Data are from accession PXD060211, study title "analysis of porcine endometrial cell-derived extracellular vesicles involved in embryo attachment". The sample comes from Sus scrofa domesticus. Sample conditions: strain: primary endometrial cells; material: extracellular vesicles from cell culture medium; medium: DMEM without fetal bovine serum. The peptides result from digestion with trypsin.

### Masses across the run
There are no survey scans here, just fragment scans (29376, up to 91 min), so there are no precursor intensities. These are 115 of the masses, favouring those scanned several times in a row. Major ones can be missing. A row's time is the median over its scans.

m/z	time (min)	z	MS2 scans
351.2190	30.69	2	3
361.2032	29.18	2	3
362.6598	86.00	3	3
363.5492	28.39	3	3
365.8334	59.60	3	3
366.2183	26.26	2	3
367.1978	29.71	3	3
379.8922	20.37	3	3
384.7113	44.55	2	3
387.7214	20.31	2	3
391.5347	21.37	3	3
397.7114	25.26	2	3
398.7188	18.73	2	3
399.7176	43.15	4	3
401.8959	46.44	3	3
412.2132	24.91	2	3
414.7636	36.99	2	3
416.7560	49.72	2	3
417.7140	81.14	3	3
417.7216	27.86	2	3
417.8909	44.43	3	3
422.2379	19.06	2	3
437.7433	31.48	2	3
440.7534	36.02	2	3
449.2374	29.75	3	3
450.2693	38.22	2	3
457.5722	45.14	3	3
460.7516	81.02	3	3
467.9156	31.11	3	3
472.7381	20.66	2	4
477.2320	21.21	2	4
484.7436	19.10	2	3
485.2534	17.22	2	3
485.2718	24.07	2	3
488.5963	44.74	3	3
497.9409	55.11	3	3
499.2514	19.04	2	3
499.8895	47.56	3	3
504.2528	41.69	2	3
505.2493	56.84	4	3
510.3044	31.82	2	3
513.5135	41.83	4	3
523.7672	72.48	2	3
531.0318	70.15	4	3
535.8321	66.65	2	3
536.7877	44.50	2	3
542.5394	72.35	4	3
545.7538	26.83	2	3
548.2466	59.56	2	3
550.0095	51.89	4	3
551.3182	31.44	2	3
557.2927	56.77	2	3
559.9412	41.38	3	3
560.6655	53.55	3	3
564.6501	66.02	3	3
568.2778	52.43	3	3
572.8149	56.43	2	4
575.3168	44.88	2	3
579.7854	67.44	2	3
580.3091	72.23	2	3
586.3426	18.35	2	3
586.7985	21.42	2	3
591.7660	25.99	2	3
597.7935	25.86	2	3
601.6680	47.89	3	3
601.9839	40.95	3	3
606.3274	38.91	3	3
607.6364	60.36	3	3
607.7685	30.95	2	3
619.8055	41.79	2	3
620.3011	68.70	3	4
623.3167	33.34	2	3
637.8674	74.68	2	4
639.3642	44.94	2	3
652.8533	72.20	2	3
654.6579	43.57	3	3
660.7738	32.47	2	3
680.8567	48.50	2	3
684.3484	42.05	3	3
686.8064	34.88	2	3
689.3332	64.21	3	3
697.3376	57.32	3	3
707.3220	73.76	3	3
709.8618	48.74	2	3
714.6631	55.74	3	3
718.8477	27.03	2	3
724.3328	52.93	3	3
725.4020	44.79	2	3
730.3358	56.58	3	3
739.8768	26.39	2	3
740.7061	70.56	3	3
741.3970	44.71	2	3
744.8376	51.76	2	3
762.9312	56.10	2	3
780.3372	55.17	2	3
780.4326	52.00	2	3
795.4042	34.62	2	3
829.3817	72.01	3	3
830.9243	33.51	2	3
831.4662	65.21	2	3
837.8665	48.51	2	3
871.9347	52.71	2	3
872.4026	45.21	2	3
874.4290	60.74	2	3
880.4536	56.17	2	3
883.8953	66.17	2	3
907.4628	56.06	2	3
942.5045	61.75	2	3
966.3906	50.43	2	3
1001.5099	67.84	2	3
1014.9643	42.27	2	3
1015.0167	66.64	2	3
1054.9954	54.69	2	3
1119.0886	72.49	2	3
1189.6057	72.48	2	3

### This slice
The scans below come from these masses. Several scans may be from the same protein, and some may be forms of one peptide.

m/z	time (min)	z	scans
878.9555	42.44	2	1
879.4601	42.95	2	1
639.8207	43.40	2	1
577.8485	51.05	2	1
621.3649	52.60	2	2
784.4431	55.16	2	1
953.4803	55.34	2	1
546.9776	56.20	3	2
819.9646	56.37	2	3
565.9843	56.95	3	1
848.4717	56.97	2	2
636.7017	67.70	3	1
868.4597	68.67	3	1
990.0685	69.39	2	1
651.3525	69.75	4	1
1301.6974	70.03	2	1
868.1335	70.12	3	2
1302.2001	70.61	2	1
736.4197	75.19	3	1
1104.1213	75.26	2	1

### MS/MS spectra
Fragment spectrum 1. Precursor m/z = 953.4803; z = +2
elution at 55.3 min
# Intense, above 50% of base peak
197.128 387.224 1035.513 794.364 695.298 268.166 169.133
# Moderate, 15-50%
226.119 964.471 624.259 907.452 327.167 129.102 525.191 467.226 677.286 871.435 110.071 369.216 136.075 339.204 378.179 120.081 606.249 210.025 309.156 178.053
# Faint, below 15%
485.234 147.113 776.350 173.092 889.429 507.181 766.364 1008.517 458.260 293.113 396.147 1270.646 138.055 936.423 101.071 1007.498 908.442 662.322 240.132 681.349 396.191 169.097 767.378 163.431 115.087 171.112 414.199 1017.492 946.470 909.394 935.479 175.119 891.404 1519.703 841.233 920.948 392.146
Fragment annotation: 197.128 PV internal | 387.224 y4 | 1035.513 b10 | 794.364 b7 | 695.298 b6 | 268.166 APV internal | 169.133 PV-CO internal | 226.119 PQ internal | 964.471 b9 | 624.259 b5 | 907.452 b8 | 327.167 PQT internal | 525.191 b4 | 677.286 b6-H2O | 871.435 y9 | 110.071 immonium H | 369.216 y4-H2O | 339.204 LGAP internal | 606.249 b5-H2O | 309.156 PQT-H2O internal | 485.234 PQTSA internal | 776.350 b7-H2O | 173.092 y2-H2O | 889.429 b8-H2O | 507.181 b4-H2O | 458.260 y5 | 396.147 b3 | 101.071 immonium Q | 681.349 b13++ | 169.097 AP internal | 171.112 VA internal | 414.199 PQTS internal | 1017.492 b10-H2O | 946.470 b9-H2O
Likeliest peptide: EEHEVAVLGAPQTSAPVAT
Match confidence: 0.99
From: Uncharacterized protein (A0A8D1PCL8)

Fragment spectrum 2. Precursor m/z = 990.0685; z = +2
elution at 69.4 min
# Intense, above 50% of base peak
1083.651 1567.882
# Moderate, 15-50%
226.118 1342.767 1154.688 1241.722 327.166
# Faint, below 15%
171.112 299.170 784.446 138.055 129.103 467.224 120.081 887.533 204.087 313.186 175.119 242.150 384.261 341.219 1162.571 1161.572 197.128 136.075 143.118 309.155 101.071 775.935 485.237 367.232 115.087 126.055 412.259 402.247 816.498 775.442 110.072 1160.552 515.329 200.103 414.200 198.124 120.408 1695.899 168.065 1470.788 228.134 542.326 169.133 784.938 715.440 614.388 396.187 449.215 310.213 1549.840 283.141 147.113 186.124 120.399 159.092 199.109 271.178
Fragment annotation: 1083.651 y10 | 1567.882 y15 | 226.118 PQ internal | 1342.767 y13 | 1154.688 y11 | 1241.722 y12 | 327.166 PQT internal | 171.112 b2 | 784.446 y15++ | 887.533 y8 | 175.119 y1 | 242.150 LGA internal | 384.261 a5 | 341.219 b4 | 197.128 PV internal | 143.118 a2 | 309.155 PQT-H2O internal | 101.071 immonium Q | 775.935 y15-NH3++ | 485.237 PQTSA internal | 412.259 b5 | 402.247 y3 | 816.498 y7 | 775.442 y15-H2O++ | 515.329 y4 | 414.200 PQTS internal | 198.124 PQ-CO internal | 228.134 IN internal | 542.326 y10++ | 169.133 PV-CO internal | 715.440 y6 | 271.178 y2-NH3
Likeliest peptide: AVLGAPQTSAPVATTVINIR
Match confidence: 0.99
From: Uncharacterized protein (A0A8D1PCL8)

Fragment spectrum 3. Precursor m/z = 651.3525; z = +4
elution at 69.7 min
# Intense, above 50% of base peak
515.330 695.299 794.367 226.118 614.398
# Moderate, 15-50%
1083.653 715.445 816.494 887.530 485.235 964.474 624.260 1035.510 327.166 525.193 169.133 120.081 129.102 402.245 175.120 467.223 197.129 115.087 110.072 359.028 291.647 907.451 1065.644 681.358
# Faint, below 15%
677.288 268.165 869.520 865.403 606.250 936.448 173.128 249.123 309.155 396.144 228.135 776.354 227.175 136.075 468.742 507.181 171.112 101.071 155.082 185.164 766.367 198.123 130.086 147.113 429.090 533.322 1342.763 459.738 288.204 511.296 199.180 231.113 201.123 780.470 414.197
Against scan 2, the neutral mass is about 623.26 Da heavier. Shared peaks include that scan's y1, y3, y4, y6, y7, y8, y10 and y13. Moved by the same mass: that scan's b2 to 794.367 (b7 here), b4 to 964.474 (b9 here), b5 to 1035.510 (b10 here).
Fragment annotation: 515.330 y4 | 695.299 b6 | 794.367 b7 | 226.118 PQ internal | 614.398 y5 | 1083.653 y10 | 715.445 y6 | 816.494 y7 | 887.530 y8 | 485.235 PQTSA internal | 964.474 b9 | 624.260 b5 | 1035.510 b10 | 327.166 PQT internal | 525.193 b4 | 169.133 PV-CO internal | 402.245 y3 | 175.120 y1 | 197.129 PV internal | 110.072 immonium H | 907.451 b8 | 1065.644 y10-H2O | 677.288 b6-H2O | 268.165 APV internal | 869.520 y8-H2O | 606.250 b5-H2O | 173.128 TV-CO internal | 309.155 PQT-H2O internal | 228.135 IN internal | 776.354 b7-H2O | 507.181 b4-H2O | 171.112 VA internal | 101.071 immonium Q | 766.367 a7 | 198.123 PQ-CO internal | 533.322 y10-H2O++ | 1342.763 y13 | 288.204 y2 | 201.123 TV internal | 414.197 PQTS internal
Likeliest peptide: EEHEVAVLGAPQTSAPVATTVINIR
Match confidence: 0.99
From: Uncharacterized protein (A0A8D1PCL8)

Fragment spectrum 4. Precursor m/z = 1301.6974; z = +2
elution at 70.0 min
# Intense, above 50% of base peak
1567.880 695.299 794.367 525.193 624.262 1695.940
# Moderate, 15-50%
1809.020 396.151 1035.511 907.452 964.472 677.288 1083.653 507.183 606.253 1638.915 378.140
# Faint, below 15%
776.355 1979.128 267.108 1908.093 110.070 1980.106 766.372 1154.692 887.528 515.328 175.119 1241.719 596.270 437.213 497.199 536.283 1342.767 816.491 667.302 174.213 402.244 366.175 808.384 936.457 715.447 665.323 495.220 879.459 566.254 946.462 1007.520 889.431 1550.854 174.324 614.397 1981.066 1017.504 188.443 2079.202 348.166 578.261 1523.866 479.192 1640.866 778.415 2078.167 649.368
The same neutral mass as scan 3, in a different charge state and at about the same time. Shared peaks include scan 3's y3, y4, y5, y6, y7, y8, y10 and y13.
Fragment annotation: 1567.880 y15 | 695.299 b6 | 794.367 b7 | 525.193 b4 | 624.262 b5 | 1695.940 y17 | 1809.020 y18 | 396.151 b3 | 1035.511 b10 | 907.452 b8 | 964.472 b9 | 677.288 b6-H2O | 1083.653 y10 | 507.183 b4-H2O | 606.253 b5-H2O | 1638.915 y16 | 378.140 b3-H2O | 776.355 b7-H2O | 1979.128 y20 | 267.108 EH internal | 1908.093 y19 | 110.070 immonium H | 766.372 a7 | 1154.692 y11 | 887.528 y8 | 515.328 y4 | 175.119 y1 | 1241.719 y12 | 596.270 a5 | 437.213 HEVA internal | 497.199 a4 | 1342.767 y13 | 816.491 y7 | 667.302 a6 | 402.244 y3 | 366.175 HEV internal | 715.447 y6 | 495.220 EHEV internal | 879.459 a8 | 946.462 b9-H2O | 1007.520 a10 | 1550.854 y15-NH3 | 614.397 y5 | 1017.504 b10-H2O | 348.166 HEV-H2O internal
Likeliest peptide: EEHEVAVLGAPQTSAPVATTVINIR
Match confidence: 0.99
From: Uncharacterized protein (A0A8D1PCL8)

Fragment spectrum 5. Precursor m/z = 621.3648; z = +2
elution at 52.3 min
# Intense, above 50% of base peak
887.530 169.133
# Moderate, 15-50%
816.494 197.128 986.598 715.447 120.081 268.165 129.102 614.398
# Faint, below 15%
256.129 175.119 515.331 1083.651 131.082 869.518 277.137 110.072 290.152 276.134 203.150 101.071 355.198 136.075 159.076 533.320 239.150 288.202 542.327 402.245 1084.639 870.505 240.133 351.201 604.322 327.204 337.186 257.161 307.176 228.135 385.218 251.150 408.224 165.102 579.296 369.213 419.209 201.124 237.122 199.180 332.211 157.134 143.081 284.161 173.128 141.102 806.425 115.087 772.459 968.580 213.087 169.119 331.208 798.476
Compared with scan 2, this peptide measures about 737.41 Da lighter. The peaks in common include scan 2's y1, y3, y4, y6, y7, y8, y10 and y10++.
Fragment annotation: 887.530 y8 | 169.133 PV-CO internal | 816.494 y7 | 197.128 PV internal | 986.598 y9 | 715.447 y6 | 268.165 APV internal | 614.398 y5 | 256.129 b3 | 175.119 y1 | 515.331 y4 | 1083.651 y10 | 131.082 a2 | 869.518 y8-H2O | 355.198 b4 | 159.076 b2 | 533.320 y10-H2O++ | 288.202 y2 | 542.327 y10++ | 402.245 y3 | 870.505 y8-NH3 | 327.204 a4 | 337.186 b4-H2O | 228.135 a3 | 385.218 y3-NH3 | 408.224 b5-H2O | 369.213 PVAT internal | 201.124 TV internal | 173.128 TV-CO internal | 968.580 y9-H2O | 798.476 y7-H2O
Likeliest peptide: SAPVATTVINIR
Match confidence: 0.99
From: Uncharacterized protein (A0A8D1PCL8)

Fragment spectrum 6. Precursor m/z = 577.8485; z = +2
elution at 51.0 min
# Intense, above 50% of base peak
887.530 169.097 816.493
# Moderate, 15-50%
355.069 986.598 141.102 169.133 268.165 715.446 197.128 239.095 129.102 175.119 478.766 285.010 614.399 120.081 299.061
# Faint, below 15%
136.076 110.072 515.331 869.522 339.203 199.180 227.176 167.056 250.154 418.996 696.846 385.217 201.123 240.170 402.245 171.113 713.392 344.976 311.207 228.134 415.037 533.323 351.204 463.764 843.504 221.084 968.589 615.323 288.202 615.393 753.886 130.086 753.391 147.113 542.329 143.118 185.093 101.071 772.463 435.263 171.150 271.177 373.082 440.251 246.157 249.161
Relative to scan 5, this peptide measures about 87.03 Da lighter. Shared peaks include that scan's y3, y4, y5, y6, y7, y8, y9 and y10++. Shifted by that mass: that scan's b3 to 169.097 (b2 here), b4 to 268.165 (b3 here).
Fragment annotation: 887.530 y8 | 169.097 b2 | 816.493 y7 | 986.598 y9 | 141.102 a2 | 169.133 PV-CO internal | 268.165 b3 | 715.446 y6 | 197.128 PV internal | 175.119 y1 | 614.399 y5 | 515.331 y4 | 869.522 y8-H2O | 339.203 b4 | 250.154 b3-H2O | 385.217 y3-NH3 | 201.123 TV internal | 240.170 a3 | 402.245 y3 | 171.113 VA internal | 311.207 a4 | 228.134 IN internal | 533.323 y10-H2O++ | 968.589 y9-H2O | 288.202 y2 | 542.329 y10++ | 143.118 VA-CO internal | 435.263 y8-H2O++ | 271.177 y2-NH3 | 440.251 b5
Likeliest peptide: APVATTVINIR
Match confidence: 0.99
From: Uncharacterized protein (A0A8D1PCL8)

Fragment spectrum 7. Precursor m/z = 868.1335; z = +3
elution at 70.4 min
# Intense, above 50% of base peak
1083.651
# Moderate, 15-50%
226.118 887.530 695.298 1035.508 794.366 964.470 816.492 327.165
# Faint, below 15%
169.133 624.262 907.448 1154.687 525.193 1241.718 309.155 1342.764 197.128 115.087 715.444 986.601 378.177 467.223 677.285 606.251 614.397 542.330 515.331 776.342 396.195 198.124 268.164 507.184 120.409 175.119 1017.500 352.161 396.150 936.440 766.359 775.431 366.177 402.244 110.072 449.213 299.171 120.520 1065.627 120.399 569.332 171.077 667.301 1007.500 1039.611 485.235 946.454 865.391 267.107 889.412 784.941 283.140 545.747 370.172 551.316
Same neutral mass as scan 4, in a different charge state and at about the same time. Shared peaks include that scan's y5, y6, y7, y8, y10, y11, y12 and y13.
Fragment annotation: 1083.651 y10 | 226.118 PQ internal | 887.530 y8 | 695.298 b6 | 1035.508 b10 | 794.366 b7 | 964.470 b9 | 816.492 y7 | 327.165 PQT internal | 169.133 PV-CO internal | 624.262 b5 | 907.448 b8 | 1154.687 y11 | 525.193 b4 | 1241.718 y12 | 309.155 PQT-H2O internal | 1342.764 y13 | 197.128 PV internal | 715.444 y6 | 986.601 y9 | 677.285 b6-H2O | 606.251 b5-H2O | 614.397 y5 | 542.330 y10++ | 515.331 y4 | 198.124 PQ-CO internal | 268.164 APV internal | 507.184 b4-H2O | 175.119 y1 | 1017.500 b10-H2O | 396.150 b3 | 775.431 y15-H2O++ | 366.177 HEV internal | 402.244 y3 | 110.072 immonium H | 569.332 y11-NH3++ | 667.301 a6 | 485.235 PQTSA internal | 946.454 b9-H2O | 267.107 EH internal
Likeliest peptide: EEHEVAVLGAPQTSAPVATTVINIR
Match confidence: 0.99
From: Uncharacterized protein (A0A8D1PCL8)

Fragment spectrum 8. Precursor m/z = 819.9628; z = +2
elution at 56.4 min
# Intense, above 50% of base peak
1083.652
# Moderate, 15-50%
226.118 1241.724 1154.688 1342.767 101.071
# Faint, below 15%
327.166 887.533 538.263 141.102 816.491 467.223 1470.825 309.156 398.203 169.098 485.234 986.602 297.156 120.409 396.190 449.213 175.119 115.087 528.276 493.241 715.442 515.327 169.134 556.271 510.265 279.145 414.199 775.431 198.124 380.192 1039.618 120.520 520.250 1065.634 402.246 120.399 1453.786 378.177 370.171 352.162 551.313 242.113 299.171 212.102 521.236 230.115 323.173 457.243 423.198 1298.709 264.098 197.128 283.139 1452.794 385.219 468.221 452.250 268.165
Compared with scan 2, the neutral mass is about 340.21 Da lighter. Shared peaks include that scan's y4, y6, y7, y8, y10, y11, y12 and y13.
Fragment annotation: 1083.652 y10 | 226.118 PQ internal | 1241.724 y12 | 1154.688 y11 | 1342.767 y13 | 101.071 immonium Q | 327.166 PQT internal | 887.533 y8 | 538.263 b6-H2O | 141.102 a2 | 816.491 y7 | 467.223 b5-H2O | 1470.825 y14 | 309.156 PQT-H2O internal | 398.203 b4 | 169.098 b2 | 485.234 b5 | 986.602 y9 | 297.156 b3 | 175.119 y1 | 528.276 a6 | 715.442 y6 | 515.327 y4 | 169.134 PV-CO internal | 556.271 b6 | 279.145 b3-H2O | 414.199 PQTS internal | 775.431 y15-H2O++ | 198.124 PQ-CO internal | 380.192 b4-H2O | 1065.634 y10-H2O | 402.246 y3 | 1453.786 y14-NH3 | 212.102 QT-H2O internal | 230.115 QT internal | 457.243 a5 | 197.128 PV internal | 385.219 y3-NH3 | 268.165 APV internal
Likeliest peptide: APQTSAPVATTVINIR
Match confidence: 0.99
From: Uncharacterized protein (A0A8D1PCL8)

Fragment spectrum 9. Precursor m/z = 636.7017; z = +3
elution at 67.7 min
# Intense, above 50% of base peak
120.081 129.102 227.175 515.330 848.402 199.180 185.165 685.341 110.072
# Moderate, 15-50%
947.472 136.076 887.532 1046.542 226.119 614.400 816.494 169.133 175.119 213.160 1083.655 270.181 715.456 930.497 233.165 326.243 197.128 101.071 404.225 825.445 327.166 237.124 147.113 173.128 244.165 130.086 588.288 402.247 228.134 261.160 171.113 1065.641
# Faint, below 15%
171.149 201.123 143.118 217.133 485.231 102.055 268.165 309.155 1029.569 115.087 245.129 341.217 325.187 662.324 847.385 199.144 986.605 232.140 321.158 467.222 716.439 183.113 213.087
Compared with scan 2, the neutral mass is about 71.04 Da lighter. Recurring here: that scan's y1, y3, y4, y6, y7, y8 and y10. Shifted by that mass: scan 2's b4 to 270.181 (b3 here), b5 to 341.217 (b4 here).
Fragment annotation: 515.330 y4 | 185.165 a2 | 887.532 y8 | 226.119 GAP internal | 614.400 y5 | 816.494 y7 | 175.119 y1 | 213.160 b2 | 1083.655 y10 | 270.181 b3 | 715.456 y6 | 101.071 immonium Q | 825.445 b9 | 327.166 PQT internal | 402.247 y3 | 1065.641 y10-H2O | 268.165 APV internal | 309.155 PQT-H2O internal | 341.217 b4 | 986.605 y9
Likeliest peptide: VLGAPQTSAPVATTVINIR
Match confidence: 0.99
From: Uncharacterized protein (A0A8D1PCL8)

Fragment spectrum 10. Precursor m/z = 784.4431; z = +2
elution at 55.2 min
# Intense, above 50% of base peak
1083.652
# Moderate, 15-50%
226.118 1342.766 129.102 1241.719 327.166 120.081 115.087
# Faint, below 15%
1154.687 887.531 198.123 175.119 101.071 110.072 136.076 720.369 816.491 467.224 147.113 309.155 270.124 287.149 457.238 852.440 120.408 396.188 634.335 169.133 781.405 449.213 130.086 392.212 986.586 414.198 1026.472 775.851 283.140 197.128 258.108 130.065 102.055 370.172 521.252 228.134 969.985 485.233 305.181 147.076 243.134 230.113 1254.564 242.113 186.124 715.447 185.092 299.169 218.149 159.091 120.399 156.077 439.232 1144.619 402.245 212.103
Relative to scan 8, this peptide measures about 71.04 Da lighter. Shared peaks include that scan's y3, y6, y7, y8, y10, y11, y12 and y13. Moved by the same mass: scan 8's b3 to 226.118 (b2 here), b4 to 327.166 (b3 here), b5 to 414.198 (b4 here), b6 to 485.233 (b5 here).
Fragment annotation: 1083.652 y10 | 226.118 b2 | 1342.766 y13 | 1241.719 y12 | 327.166 b3 | 1154.687 y11 | 887.531 y8 | 198.123 a2 | 175.119 y1 | 101.071 immonium Q | 816.491 y7 | 467.224 b5-H2O | 309.155 b3-H2O | 457.238 a5 | 396.188 b4-H2O | 169.133 PV-CO internal | 414.198 b4 | 197.128 PV internal | 228.134 IN internal | 485.233 b5 | 230.113 QT internal | 715.447 y6 | 299.169 a3 | 402.245 y3 | 212.103 QT-H2O internal
Likeliest peptide: PQTSAPVATTVINIR
Match confidence: 0.99
From: Uncharacterized protein (A0A8D1PCL8)

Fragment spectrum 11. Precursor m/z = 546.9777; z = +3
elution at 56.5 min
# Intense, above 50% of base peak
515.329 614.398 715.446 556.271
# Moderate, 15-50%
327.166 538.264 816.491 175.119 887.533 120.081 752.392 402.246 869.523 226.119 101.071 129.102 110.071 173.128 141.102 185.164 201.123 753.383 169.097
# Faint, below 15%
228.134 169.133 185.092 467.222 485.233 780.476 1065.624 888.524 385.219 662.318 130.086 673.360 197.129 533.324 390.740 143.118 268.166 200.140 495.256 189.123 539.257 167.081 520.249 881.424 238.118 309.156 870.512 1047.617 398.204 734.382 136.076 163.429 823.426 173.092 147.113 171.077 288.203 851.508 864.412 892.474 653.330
The same neutral mass as scan 8, at another charge and at about the same time. Shared peaks include that scan's b5, b6, y1, y3, y4, y6, y7 and y8.
Fragment annotation: 515.329 y4 | 614.398 y5 | 715.446 y6 | 556.271 b6 | 327.166 PQT internal | 538.264 b6-H2O | 816.491 y7 | 175.119 y1 | 887.533 y8 | 752.392 b8 | 402.246 y3 | 869.523 y8-H2O | 226.119 PQ internal | 101.071 immonium Q | 173.128 TV-CO internal | 141.102 a2 | 201.123 TV internal | 169.097 b2 | 228.134 IN internal | 169.133 PV-CO internal | 467.222 b5-H2O | 485.233 b5 | 385.219 y3-NH3 | 197.129 PV internal | 533.324 y10-H2O++ | 268.166 APV internal | 200.140 IN-CO internal | 309.156 PQT-H2O internal | 870.512 y8-NH3 | 398.204 b4 | 734.382 b8-H2O | 823.426 b9 | 173.092 AT internal | 288.203 y2 | 653.330 b7
Likeliest peptide: APQTSAPVATTVINIR
Match confidence: 0.99
From: Uncharacterized protein (A0A8D1PCL8)

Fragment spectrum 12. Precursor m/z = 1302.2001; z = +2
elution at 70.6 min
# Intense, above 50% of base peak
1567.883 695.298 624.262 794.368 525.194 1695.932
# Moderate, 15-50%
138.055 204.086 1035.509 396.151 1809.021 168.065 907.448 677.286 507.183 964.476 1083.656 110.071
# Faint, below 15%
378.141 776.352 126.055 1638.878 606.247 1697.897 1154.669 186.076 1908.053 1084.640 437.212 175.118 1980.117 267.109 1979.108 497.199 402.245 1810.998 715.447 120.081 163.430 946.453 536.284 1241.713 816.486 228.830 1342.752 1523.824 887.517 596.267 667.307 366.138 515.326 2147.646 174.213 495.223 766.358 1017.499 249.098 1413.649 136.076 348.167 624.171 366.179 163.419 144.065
Fragment annotation: 1567.883 y15 | 695.298 b6 | 624.262 b5 | 794.368 b7 | 525.194 b4 | 1695.932 y17 | 1035.509 b10 | 396.151 b3 | 1809.021 y18 | 907.448 b8 | 677.286 b6-H2O | 507.183 b4-H2O | 964.476 b9 | 1083.656 y10 | 110.071 immonium H | 378.141 b3-H2O | 776.352 b7-H2O | 606.247 b5-H2O | 1154.669 y11 | 1908.053 y19 | 437.212 HEVA internal | 175.118 y1 | 1980.117 y20 isotope | 267.109 EH internal | 1979.108 y20 | 497.199 a4 | 402.245 y3 | 715.447 y6 | 946.453 b9-H2O | 1241.713 y12 | 816.486 y7 | 1342.752 y13 | 887.517 y8 | 596.267 a5 | 667.307 a6 | 515.326 y4 | 1017.499 b10-H2O | 249.098 EH-H2O internal | 348.167 HEV-H2O internal | 366.179 HEV internal
Likeliest peptide: EEHEVAVLGAPQTSAPVATTVINIR with an M+1 precursor
Match confidence: 0.99
From: Uncharacterized protein (A0A8D1PCL8)

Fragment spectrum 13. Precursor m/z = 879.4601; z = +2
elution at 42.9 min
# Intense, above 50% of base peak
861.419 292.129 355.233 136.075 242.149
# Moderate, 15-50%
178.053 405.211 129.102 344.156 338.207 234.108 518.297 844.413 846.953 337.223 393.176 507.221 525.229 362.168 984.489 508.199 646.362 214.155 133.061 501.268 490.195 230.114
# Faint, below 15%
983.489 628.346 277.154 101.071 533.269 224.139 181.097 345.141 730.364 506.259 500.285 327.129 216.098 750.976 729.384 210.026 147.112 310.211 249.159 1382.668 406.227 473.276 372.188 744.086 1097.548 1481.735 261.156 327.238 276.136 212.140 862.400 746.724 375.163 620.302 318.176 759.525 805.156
Fragment annotation: nothing assigned
Likeliest peptide: unidentified

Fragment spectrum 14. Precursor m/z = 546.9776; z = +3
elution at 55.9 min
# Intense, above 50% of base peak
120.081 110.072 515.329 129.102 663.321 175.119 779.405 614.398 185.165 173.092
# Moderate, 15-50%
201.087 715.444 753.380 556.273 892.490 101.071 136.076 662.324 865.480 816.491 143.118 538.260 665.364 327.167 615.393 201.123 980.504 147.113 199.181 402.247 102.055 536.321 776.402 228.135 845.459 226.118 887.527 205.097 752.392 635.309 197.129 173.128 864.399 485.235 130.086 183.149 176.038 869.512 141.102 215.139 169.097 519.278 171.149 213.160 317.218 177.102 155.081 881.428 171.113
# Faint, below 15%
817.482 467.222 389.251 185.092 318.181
The same neutral mass as scan 8, at another charge and at about the same time. The peaks in common include scan 8's b5, b6, y1, y3, y4, y6, y7 and y8.
Fragment annotation: 515.329 y4 | 175.119 y1 | 614.398 y5 | 715.444 y6 | 556.273 b6 | 101.071 immonium Q | 816.491 y7 | 538.260 b6-H2O | 327.167 PQT internal | 402.247 y3 | 887.527 y8 | 752.392 b8 | 635.309 b7-H2O | 485.235 b5 | 869.512 y8-H2O | 141.102 a2 | 169.097 b2 | 467.222 b5-H2O
Likeliest peptide: APQTSAPVATTVINIR
Match confidence: 0.99
From: Uncharacterized protein (A0A8D1PCL8)

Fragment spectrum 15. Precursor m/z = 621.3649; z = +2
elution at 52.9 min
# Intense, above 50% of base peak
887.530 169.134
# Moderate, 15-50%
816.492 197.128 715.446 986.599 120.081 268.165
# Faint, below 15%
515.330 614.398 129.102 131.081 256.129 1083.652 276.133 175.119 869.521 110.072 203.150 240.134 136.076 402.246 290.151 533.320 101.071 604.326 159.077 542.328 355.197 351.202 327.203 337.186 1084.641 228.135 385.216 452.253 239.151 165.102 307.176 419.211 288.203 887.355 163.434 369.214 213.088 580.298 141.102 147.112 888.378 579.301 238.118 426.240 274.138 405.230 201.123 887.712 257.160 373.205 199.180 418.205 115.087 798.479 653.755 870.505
The same precursor as scan 5. The peaks in common include that scan's y4, y5, y6, y7, y8, y9, y10 and y10++.
Fragment annotation: 887.530 y8 | 169.134 PV-CO internal | 816.492 y7 | 197.128 PV internal | 715.446 y6 | 986.599 y9 | 268.165 APV internal | 515.330 y4 | 614.398 y5 | 131.081 a2 | 256.129 b3 | 1083.652 y10 | 175.119 y1 | 869.521 y8-H2O | 402.246 y3 | 533.320 y10-H2O++ | 159.077 b2 | 542.328 y10++ | 355.197 b4 | 327.203 a4 | 337.186 b4-H2O | 228.135 a3 | 385.216 y3-NH3 | 288.203 y2 | 369.214 PVAT internal | 238.118 b3-H2O | 274.138 ATT internal | 201.123 TV internal | 373.205 VATT internal | 798.479 y7-H2O | 870.505 y8-NH3
Likeliest peptide: SAPVATTVINIR
Match confidence: 0.99
From: Uncharacterized protein (A0A8D1PCL8)

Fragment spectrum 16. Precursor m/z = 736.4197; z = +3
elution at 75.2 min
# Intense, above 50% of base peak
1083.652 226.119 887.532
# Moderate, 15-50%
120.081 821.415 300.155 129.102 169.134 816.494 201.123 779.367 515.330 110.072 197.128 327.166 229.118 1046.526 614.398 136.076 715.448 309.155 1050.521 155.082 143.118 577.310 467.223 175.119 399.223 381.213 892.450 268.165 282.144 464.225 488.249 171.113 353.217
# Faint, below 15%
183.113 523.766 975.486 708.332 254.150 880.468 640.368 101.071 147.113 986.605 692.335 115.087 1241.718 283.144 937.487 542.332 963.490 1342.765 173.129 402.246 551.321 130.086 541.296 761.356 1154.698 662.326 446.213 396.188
Relative to scan 2, this peptide measures about 228.11 Da heavier. Recurring here: that scan's y6, y7, y8, y10, y10++, y11, y12 and y13. Shifted by that mass: that scan's b2 to 399.223 (b4 here), b5 to 640.368 (b7 here).
Fragment annotation: 1083.652 y10 | 226.119 GAP internal | 887.532 y8 | 300.155 b3 | 816.494 y7 | 201.123 a2 | 515.330 y4 | 327.166 PQT internal | 229.118 b2 | 614.398 y5 | 715.448 y6 | 309.155 PQT-H2O internal | 175.119 y1 | 399.223 b4 | 381.213 b4-H2O | 268.165 APV internal | 282.144 b3-H2O | 640.368 b7 | 101.071 immonium Q | 986.605 y9 | 1241.718 y12 | 542.332 y10++ | 1342.765 y13 | 402.246 y3 | 551.321 b6-H2O | 1154.698 y11
Likeliest peptide: EVAVLGAPQTSAPVATTVINIR
Match confidence: 0.99
From: Uncharacterized protein (A0A8D1PCL8)

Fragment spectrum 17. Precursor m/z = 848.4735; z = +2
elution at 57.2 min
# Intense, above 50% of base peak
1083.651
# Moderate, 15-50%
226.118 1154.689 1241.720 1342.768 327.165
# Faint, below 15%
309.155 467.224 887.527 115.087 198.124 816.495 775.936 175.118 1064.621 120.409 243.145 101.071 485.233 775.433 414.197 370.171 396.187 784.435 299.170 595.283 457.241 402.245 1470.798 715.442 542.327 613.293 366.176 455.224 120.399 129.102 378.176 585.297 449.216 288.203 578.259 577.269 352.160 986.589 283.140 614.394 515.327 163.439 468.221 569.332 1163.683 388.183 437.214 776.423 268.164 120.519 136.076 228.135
Relative to scan 11, the neutral mass is about 57.02 Da heavier. The peaks in common include that scan's y1, y2, y3, y4, y5, y6, y7 and y8. Moved by the same mass: that scan's b2 to 226.118 (b3 here), b4 to 455.224 (b5 here), b6 to 613.293 (b7 here).
Fragment annotation: 1083.651 y10 | 226.118 b3 | 1154.689 y11 | 1241.720 y12 | 1342.768 y13 | 327.165 PQT internal | 309.155 PQT-H2O internal | 887.527 y8 | 198.124 a3 | 816.495 y7 | 775.936 y15-NH3++ | 175.118 y1 | 101.071 a2 | 485.233 PQTSA internal | 775.433 y15-H2O++ | 414.197 PQTS internal | 784.435 y15++ | 595.283 b7-H2O | 402.245 y3 | 715.442 y6 | 542.327 y10++ | 613.293 b7 | 455.224 b5 | 585.297 a7 | 288.203 y2 | 986.589 y9 | 614.394 y5 | 515.327 y4 | 569.332 y11-NH3++ | 388.183 QTSA internal | 437.214 b5-H2O | 268.164 APV internal | 228.135 IN internal
Likeliest peptide: GAPQTSAPVATTVINIR
Match confidence: 0.99
From: Uncharacterized protein (A0A8D1PCL8)

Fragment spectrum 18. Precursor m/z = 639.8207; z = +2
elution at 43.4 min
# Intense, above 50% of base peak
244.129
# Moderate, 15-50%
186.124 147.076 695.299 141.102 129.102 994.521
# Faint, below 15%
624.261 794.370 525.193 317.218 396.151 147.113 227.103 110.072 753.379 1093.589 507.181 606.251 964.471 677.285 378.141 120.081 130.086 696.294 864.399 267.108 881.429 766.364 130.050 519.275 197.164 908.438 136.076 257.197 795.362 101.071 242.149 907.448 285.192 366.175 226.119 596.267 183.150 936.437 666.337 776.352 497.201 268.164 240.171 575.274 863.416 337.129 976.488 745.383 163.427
Compared with scan 1, the neutral mass is about 627.32 Da lighter. The peaks in common include that scan's b3, b4, b5, b6, b7, b8 and b9.
Fragment annotation: 244.129 y2 | 147.076 y1 | 695.299 b6 | 624.261 b5 | 794.370 b7 | 525.193 b4 | 396.151 b3 | 227.103 y2-NH3 | 110.072 immonium H | 507.181 b4-H2O | 606.251 b5-H2O | 964.471 b9 | 677.285 b6-H2O | 378.141 b3-H2O | 267.108 EH internal | 130.050 y1-NH3 | 101.071 immonium Q | 242.149 LGA internal | 907.448 b8 | 366.175 HEV internal | 226.119 y2-H2O | 596.267 a5 | 776.352 b7-H2O | 497.201 a4
Likeliest peptide: EEHEVAVLGAPQ
Match confidence: 0.99
From: Uncharacterized protein (A0A8D1PCL8)

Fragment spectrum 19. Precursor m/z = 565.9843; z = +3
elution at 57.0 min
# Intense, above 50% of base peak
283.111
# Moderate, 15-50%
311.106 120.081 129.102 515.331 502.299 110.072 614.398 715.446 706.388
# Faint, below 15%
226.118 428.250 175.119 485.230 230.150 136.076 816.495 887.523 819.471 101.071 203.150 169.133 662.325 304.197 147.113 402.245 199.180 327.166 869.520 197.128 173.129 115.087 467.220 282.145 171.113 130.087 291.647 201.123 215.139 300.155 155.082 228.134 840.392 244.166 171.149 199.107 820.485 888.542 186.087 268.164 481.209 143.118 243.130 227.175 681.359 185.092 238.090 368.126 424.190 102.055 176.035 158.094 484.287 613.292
Same neutral mass as scan 17, at another charge and at about the same time. The peaks in common include scan 17's b7, y1, y3, y4, y5, y6, y7 and y8.
Fragment annotation: 515.331 y4 | 614.398 y5 | 715.446 y6 | 226.118 b3 | 428.250 TVIN internal | 175.119 y1 | 816.495 y7 | 887.523 y8 | 101.071 a2 | 402.245 y3 | 327.166 PQT internal | 869.520 y8-H2O | 268.164 APV internal | 158.094 y1-NH3 | 613.292 b7
Likeliest peptide: GAPQTSAPVATTVINIR
Match confidence: 0.99
From: Uncharacterized protein (A0A8D1PCL8)

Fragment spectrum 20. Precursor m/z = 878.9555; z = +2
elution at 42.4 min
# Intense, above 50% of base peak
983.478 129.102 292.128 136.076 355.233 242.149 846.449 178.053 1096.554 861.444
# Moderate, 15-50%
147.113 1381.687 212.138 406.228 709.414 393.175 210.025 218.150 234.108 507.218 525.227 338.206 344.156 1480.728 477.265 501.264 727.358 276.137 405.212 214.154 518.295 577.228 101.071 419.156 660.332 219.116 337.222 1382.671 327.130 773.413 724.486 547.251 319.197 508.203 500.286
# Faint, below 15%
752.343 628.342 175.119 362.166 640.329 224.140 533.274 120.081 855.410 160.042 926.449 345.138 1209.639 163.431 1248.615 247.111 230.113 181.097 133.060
Fragment annotation: 983.478 y10 | 129.102 y1-H2O | 136.076 immonium Y | 355.233 IIGA internal | 242.149 IGA internal | 846.449 precursor-CH4SO++ | 1096.554 y11 | 147.113 y1 | 1381.687 y14 | 212.138 b2-CH4SO | 406.228 y4 | 218.150 y2 | 344.156 GAQS internal | 1480.728 y15 | 477.265 y5 | 727.358 y7 | 276.137 b2 | 101.071 immonium Q | 419.156 M(ox)VGD internal | 660.332 b6 | 773.413 b7 | 547.251 b5 | 319.197 y3 | 640.329 y6 | 855.410 y8 | 926.449 y9 | 1209.639 y12
Likeliest peptide: KM(ox)VGDIIGAQSYASTAK with an M+1 precursor
Match confidence: 0.99
From: Uncharacterized protein (A0A8D1PCL8)

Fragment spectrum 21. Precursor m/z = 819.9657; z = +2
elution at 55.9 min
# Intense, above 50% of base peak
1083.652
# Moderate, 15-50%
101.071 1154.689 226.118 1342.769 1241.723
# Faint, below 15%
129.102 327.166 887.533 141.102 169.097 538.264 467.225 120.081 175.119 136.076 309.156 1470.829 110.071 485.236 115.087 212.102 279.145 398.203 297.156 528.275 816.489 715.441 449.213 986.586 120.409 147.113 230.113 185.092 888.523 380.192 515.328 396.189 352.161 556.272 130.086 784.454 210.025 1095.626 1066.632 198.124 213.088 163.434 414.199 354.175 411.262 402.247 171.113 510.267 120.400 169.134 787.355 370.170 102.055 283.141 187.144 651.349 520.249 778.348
The same neutral mass as scan 11, in a different charge state. Recurring here: scan 11's b5, b6, y1, y3, y4, y6, y7 and y8.
Fragment annotation: 1083.652 y10 | 101.071 immonium Q | 1154.689 y11 | 226.118 PQ internal | 1342.769 y13 | 1241.723 y12 | 327.166 PQT internal | 887.533 y8 | 141.102 a2 | 169.097 b2 | 538.264 b6-H2O | 467.225 b5-H2O | 175.119 y1 | 309.156 PQT-H2O internal | 1470.829 y14 | 485.236 b5 | 212.102 QT-H2O internal | 279.145 b3-H2O | 398.203 b4 | 297.156 b3 | 528.275 a6 | 816.489 y7 | 715.441 y6 | 230.113 QT internal | 380.192 b4-H2O | 515.328 y4 | 556.272 b6 | 1066.632 y10-NH3 | 198.124 PQ-CO internal | 414.199 PQTS internal | 402.247 y3 | 171.113 VA internal
Likeliest peptide: APQTSAPVATTVINIR
Match confidence: 0.99
From: Uncharacterized protein (A0A8D1PCL8)

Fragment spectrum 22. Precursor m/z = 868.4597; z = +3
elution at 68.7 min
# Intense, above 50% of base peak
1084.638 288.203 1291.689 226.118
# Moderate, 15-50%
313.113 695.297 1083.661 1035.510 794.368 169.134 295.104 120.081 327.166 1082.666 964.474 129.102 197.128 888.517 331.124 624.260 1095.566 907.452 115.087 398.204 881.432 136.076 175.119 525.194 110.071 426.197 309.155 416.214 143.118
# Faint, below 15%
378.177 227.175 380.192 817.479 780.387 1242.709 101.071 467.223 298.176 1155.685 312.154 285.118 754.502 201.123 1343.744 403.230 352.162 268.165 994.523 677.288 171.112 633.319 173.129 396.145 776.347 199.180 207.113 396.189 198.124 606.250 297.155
Relative to scan 3, the neutral mass is about 0.98 Da heavier. Recurring here: that scan's b5, b6, b7, b8, b9, b10, y1 and y2. Shifted by that mass: scan 3's y3 to 403.230, y7 to 817.479, y8 to 888.517, y10 to 1084.638, y13 to 1343.744.
Fragment annotation: 1084.638 y10 | 288.203 y2 | 226.118 GAP internal | 695.297 b6 | 1035.510 b10 | 794.368 b7 | 327.166 PQT internal | 964.474 b9 | 888.517 y8 | 624.260 b5 | 907.452 b8 | 398.204 APQT internal | 175.119 y1 | 525.194 b4 | 110.071 immonium H | 309.155 PQT-H2O internal | 817.479 y7 | 1242.709 y12 | 101.071 immonium Q | 1155.685 y11 | 1343.744 y13 | 403.230 y3 | 268.165 APV internal | 677.288 b6-H2O | 776.347 b7-H2O | 606.250 b5-H2O | 297.155 APQ internal
Likeliest peptide: EEHEVAVLGAPQTSAPVATTVIN(deam)IR
Match confidence: 0.99
From: Uncharacterized protein (A0A8D1PCL8)

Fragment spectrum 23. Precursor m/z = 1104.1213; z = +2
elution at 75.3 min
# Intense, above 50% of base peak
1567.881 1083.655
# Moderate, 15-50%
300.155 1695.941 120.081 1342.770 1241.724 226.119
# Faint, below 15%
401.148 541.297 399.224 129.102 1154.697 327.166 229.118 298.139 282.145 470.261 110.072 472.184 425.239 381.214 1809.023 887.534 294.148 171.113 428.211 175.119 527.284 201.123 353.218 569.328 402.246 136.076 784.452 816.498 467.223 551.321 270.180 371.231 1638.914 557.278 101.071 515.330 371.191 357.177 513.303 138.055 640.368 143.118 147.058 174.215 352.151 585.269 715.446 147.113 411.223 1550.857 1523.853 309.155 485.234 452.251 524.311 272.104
Same neutral mass as scan 16, in a different charge state and at about the same time. The peaks in common include scan 16's y4, y6, y7, y8, y10, y11, y12 and y13.
Fragment annotation: 1567.881 y15 | 1083.655 y10 | 300.155 b3 | 1695.941 y17 | 1342.770 y13 | 1241.724 y12 | 226.119 PQ internal | 399.224 b4 | 1154.697 y11 | 327.166 PQT internal | 229.118 b2 | 282.145 b3-H2O | 470.261 PVATT internal | 381.214 b4-H2O | 1809.023 y18 | 887.534 y8 | 171.113 VA internal | 175.119 y1 | 201.123 a2 | 569.328 b6 | 402.246 y3 | 784.452 y15++ | 816.498 y7 | 551.321 b6-H2O | 270.180 VAV internal | 371.231 a4 | 1638.914 y16 | 101.071 immonium Q | 515.330 y4 | 357.177 TSAP internal | 640.368 b7 | 143.118 VA-CO internal | 715.446 y6 | 1550.857 y15-NH3 | 309.155 PQT-H2O internal | 485.234 PQTSA internal
Likeliest peptide: EVAVLGAPQTSAPVATTVINIR
Match confidence: 0.99
From: Uncharacterized protein (A0A8D1PCL8)

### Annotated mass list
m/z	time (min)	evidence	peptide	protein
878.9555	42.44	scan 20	KM(ox)VGDIIGAQSYASTAK with an M+1 precursor	Uncharacterized protein (A0A8D1PCL8)
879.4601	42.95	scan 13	unassigned	-
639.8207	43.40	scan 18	EEHEVAVLGAPQ	Uncharacterized protein (A0A8D1PCL8)
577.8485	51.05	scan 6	APVATTVINIR	Uncharacterized protein (A0A8D1PCL8)
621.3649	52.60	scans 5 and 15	SAPVATTVINIR	Uncharacterized protein (A0A8D1PCL8)
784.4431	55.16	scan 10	PQTSAPVATTVINIR	Uncharacterized protein (A0A8D1PCL8)
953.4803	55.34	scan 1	EEHEVAVLGAPQTSAPVAT	Uncharacterized protein (A0A8D1PCL8)
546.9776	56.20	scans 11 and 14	APQTSAPVATTVINIR	Uncharacterized protein (A0A8D1PCL8)
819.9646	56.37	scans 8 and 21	APQTSAPVATTVINIR	Uncharacterized protein (A0A8D1PCL8)
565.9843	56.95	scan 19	GAPQTSAPVATTVINIR	Uncharacterized protein (A0A8D1PCL8)
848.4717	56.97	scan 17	GAPQTSAPVATTVINIR	Uncharacterized protein (A0A8D1PCL8)
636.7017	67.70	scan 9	VLGAPQTSAPVATTVINIR	Uncharacterized protein (A0A8D1PCL8)
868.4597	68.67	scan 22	EEHEVAVLGAPQTSAPVATTVIN(deam)IR	Uncharacterized protein (A0A8D1PCL8)
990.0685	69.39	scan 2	AVLGAPQTSAPVATTVINIR	Uncharacterized protein (A0A8D1PCL8)
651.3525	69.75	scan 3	EEHEVAVLGAPQTSAPVATTVINIR	Uncharacterized protein (A0A8D1PCL8)
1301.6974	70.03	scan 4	EEHEVAVLGAPQTSAPVATTVINIR	Uncharacterized protein (A0A8D1PCL8)
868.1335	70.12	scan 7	EEHEVAVLGAPQTSAPVATTVINIR	Uncharacterized protein (A0A8D1PCL8)
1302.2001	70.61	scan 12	EEHEVAVLGAPQTSAPVATTVINIR with an M+1 precursor	Uncharacterized protein (A0A8D1PCL8)
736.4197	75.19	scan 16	EVAVLGAPQTSAPVATTVINIR	Uncharacterized protein (A0A8D1PCL8)
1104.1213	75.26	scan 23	EVAVLGAPQTSAPVATTVINIR	Uncharacterized protein (A0A8D1PCL8)

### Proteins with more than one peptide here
- Scans 1, 2, 3, 4, 5, 6, 7, 8, 9, 10, 11, 12, 14, 15, 16, 17, 18, 19, 20, 21, 22 and 23: 12 peptides of Uncharacterized protein (A0A8D1PCL8). These scans cover residues 24-48 and 87-103 of its 145 residues.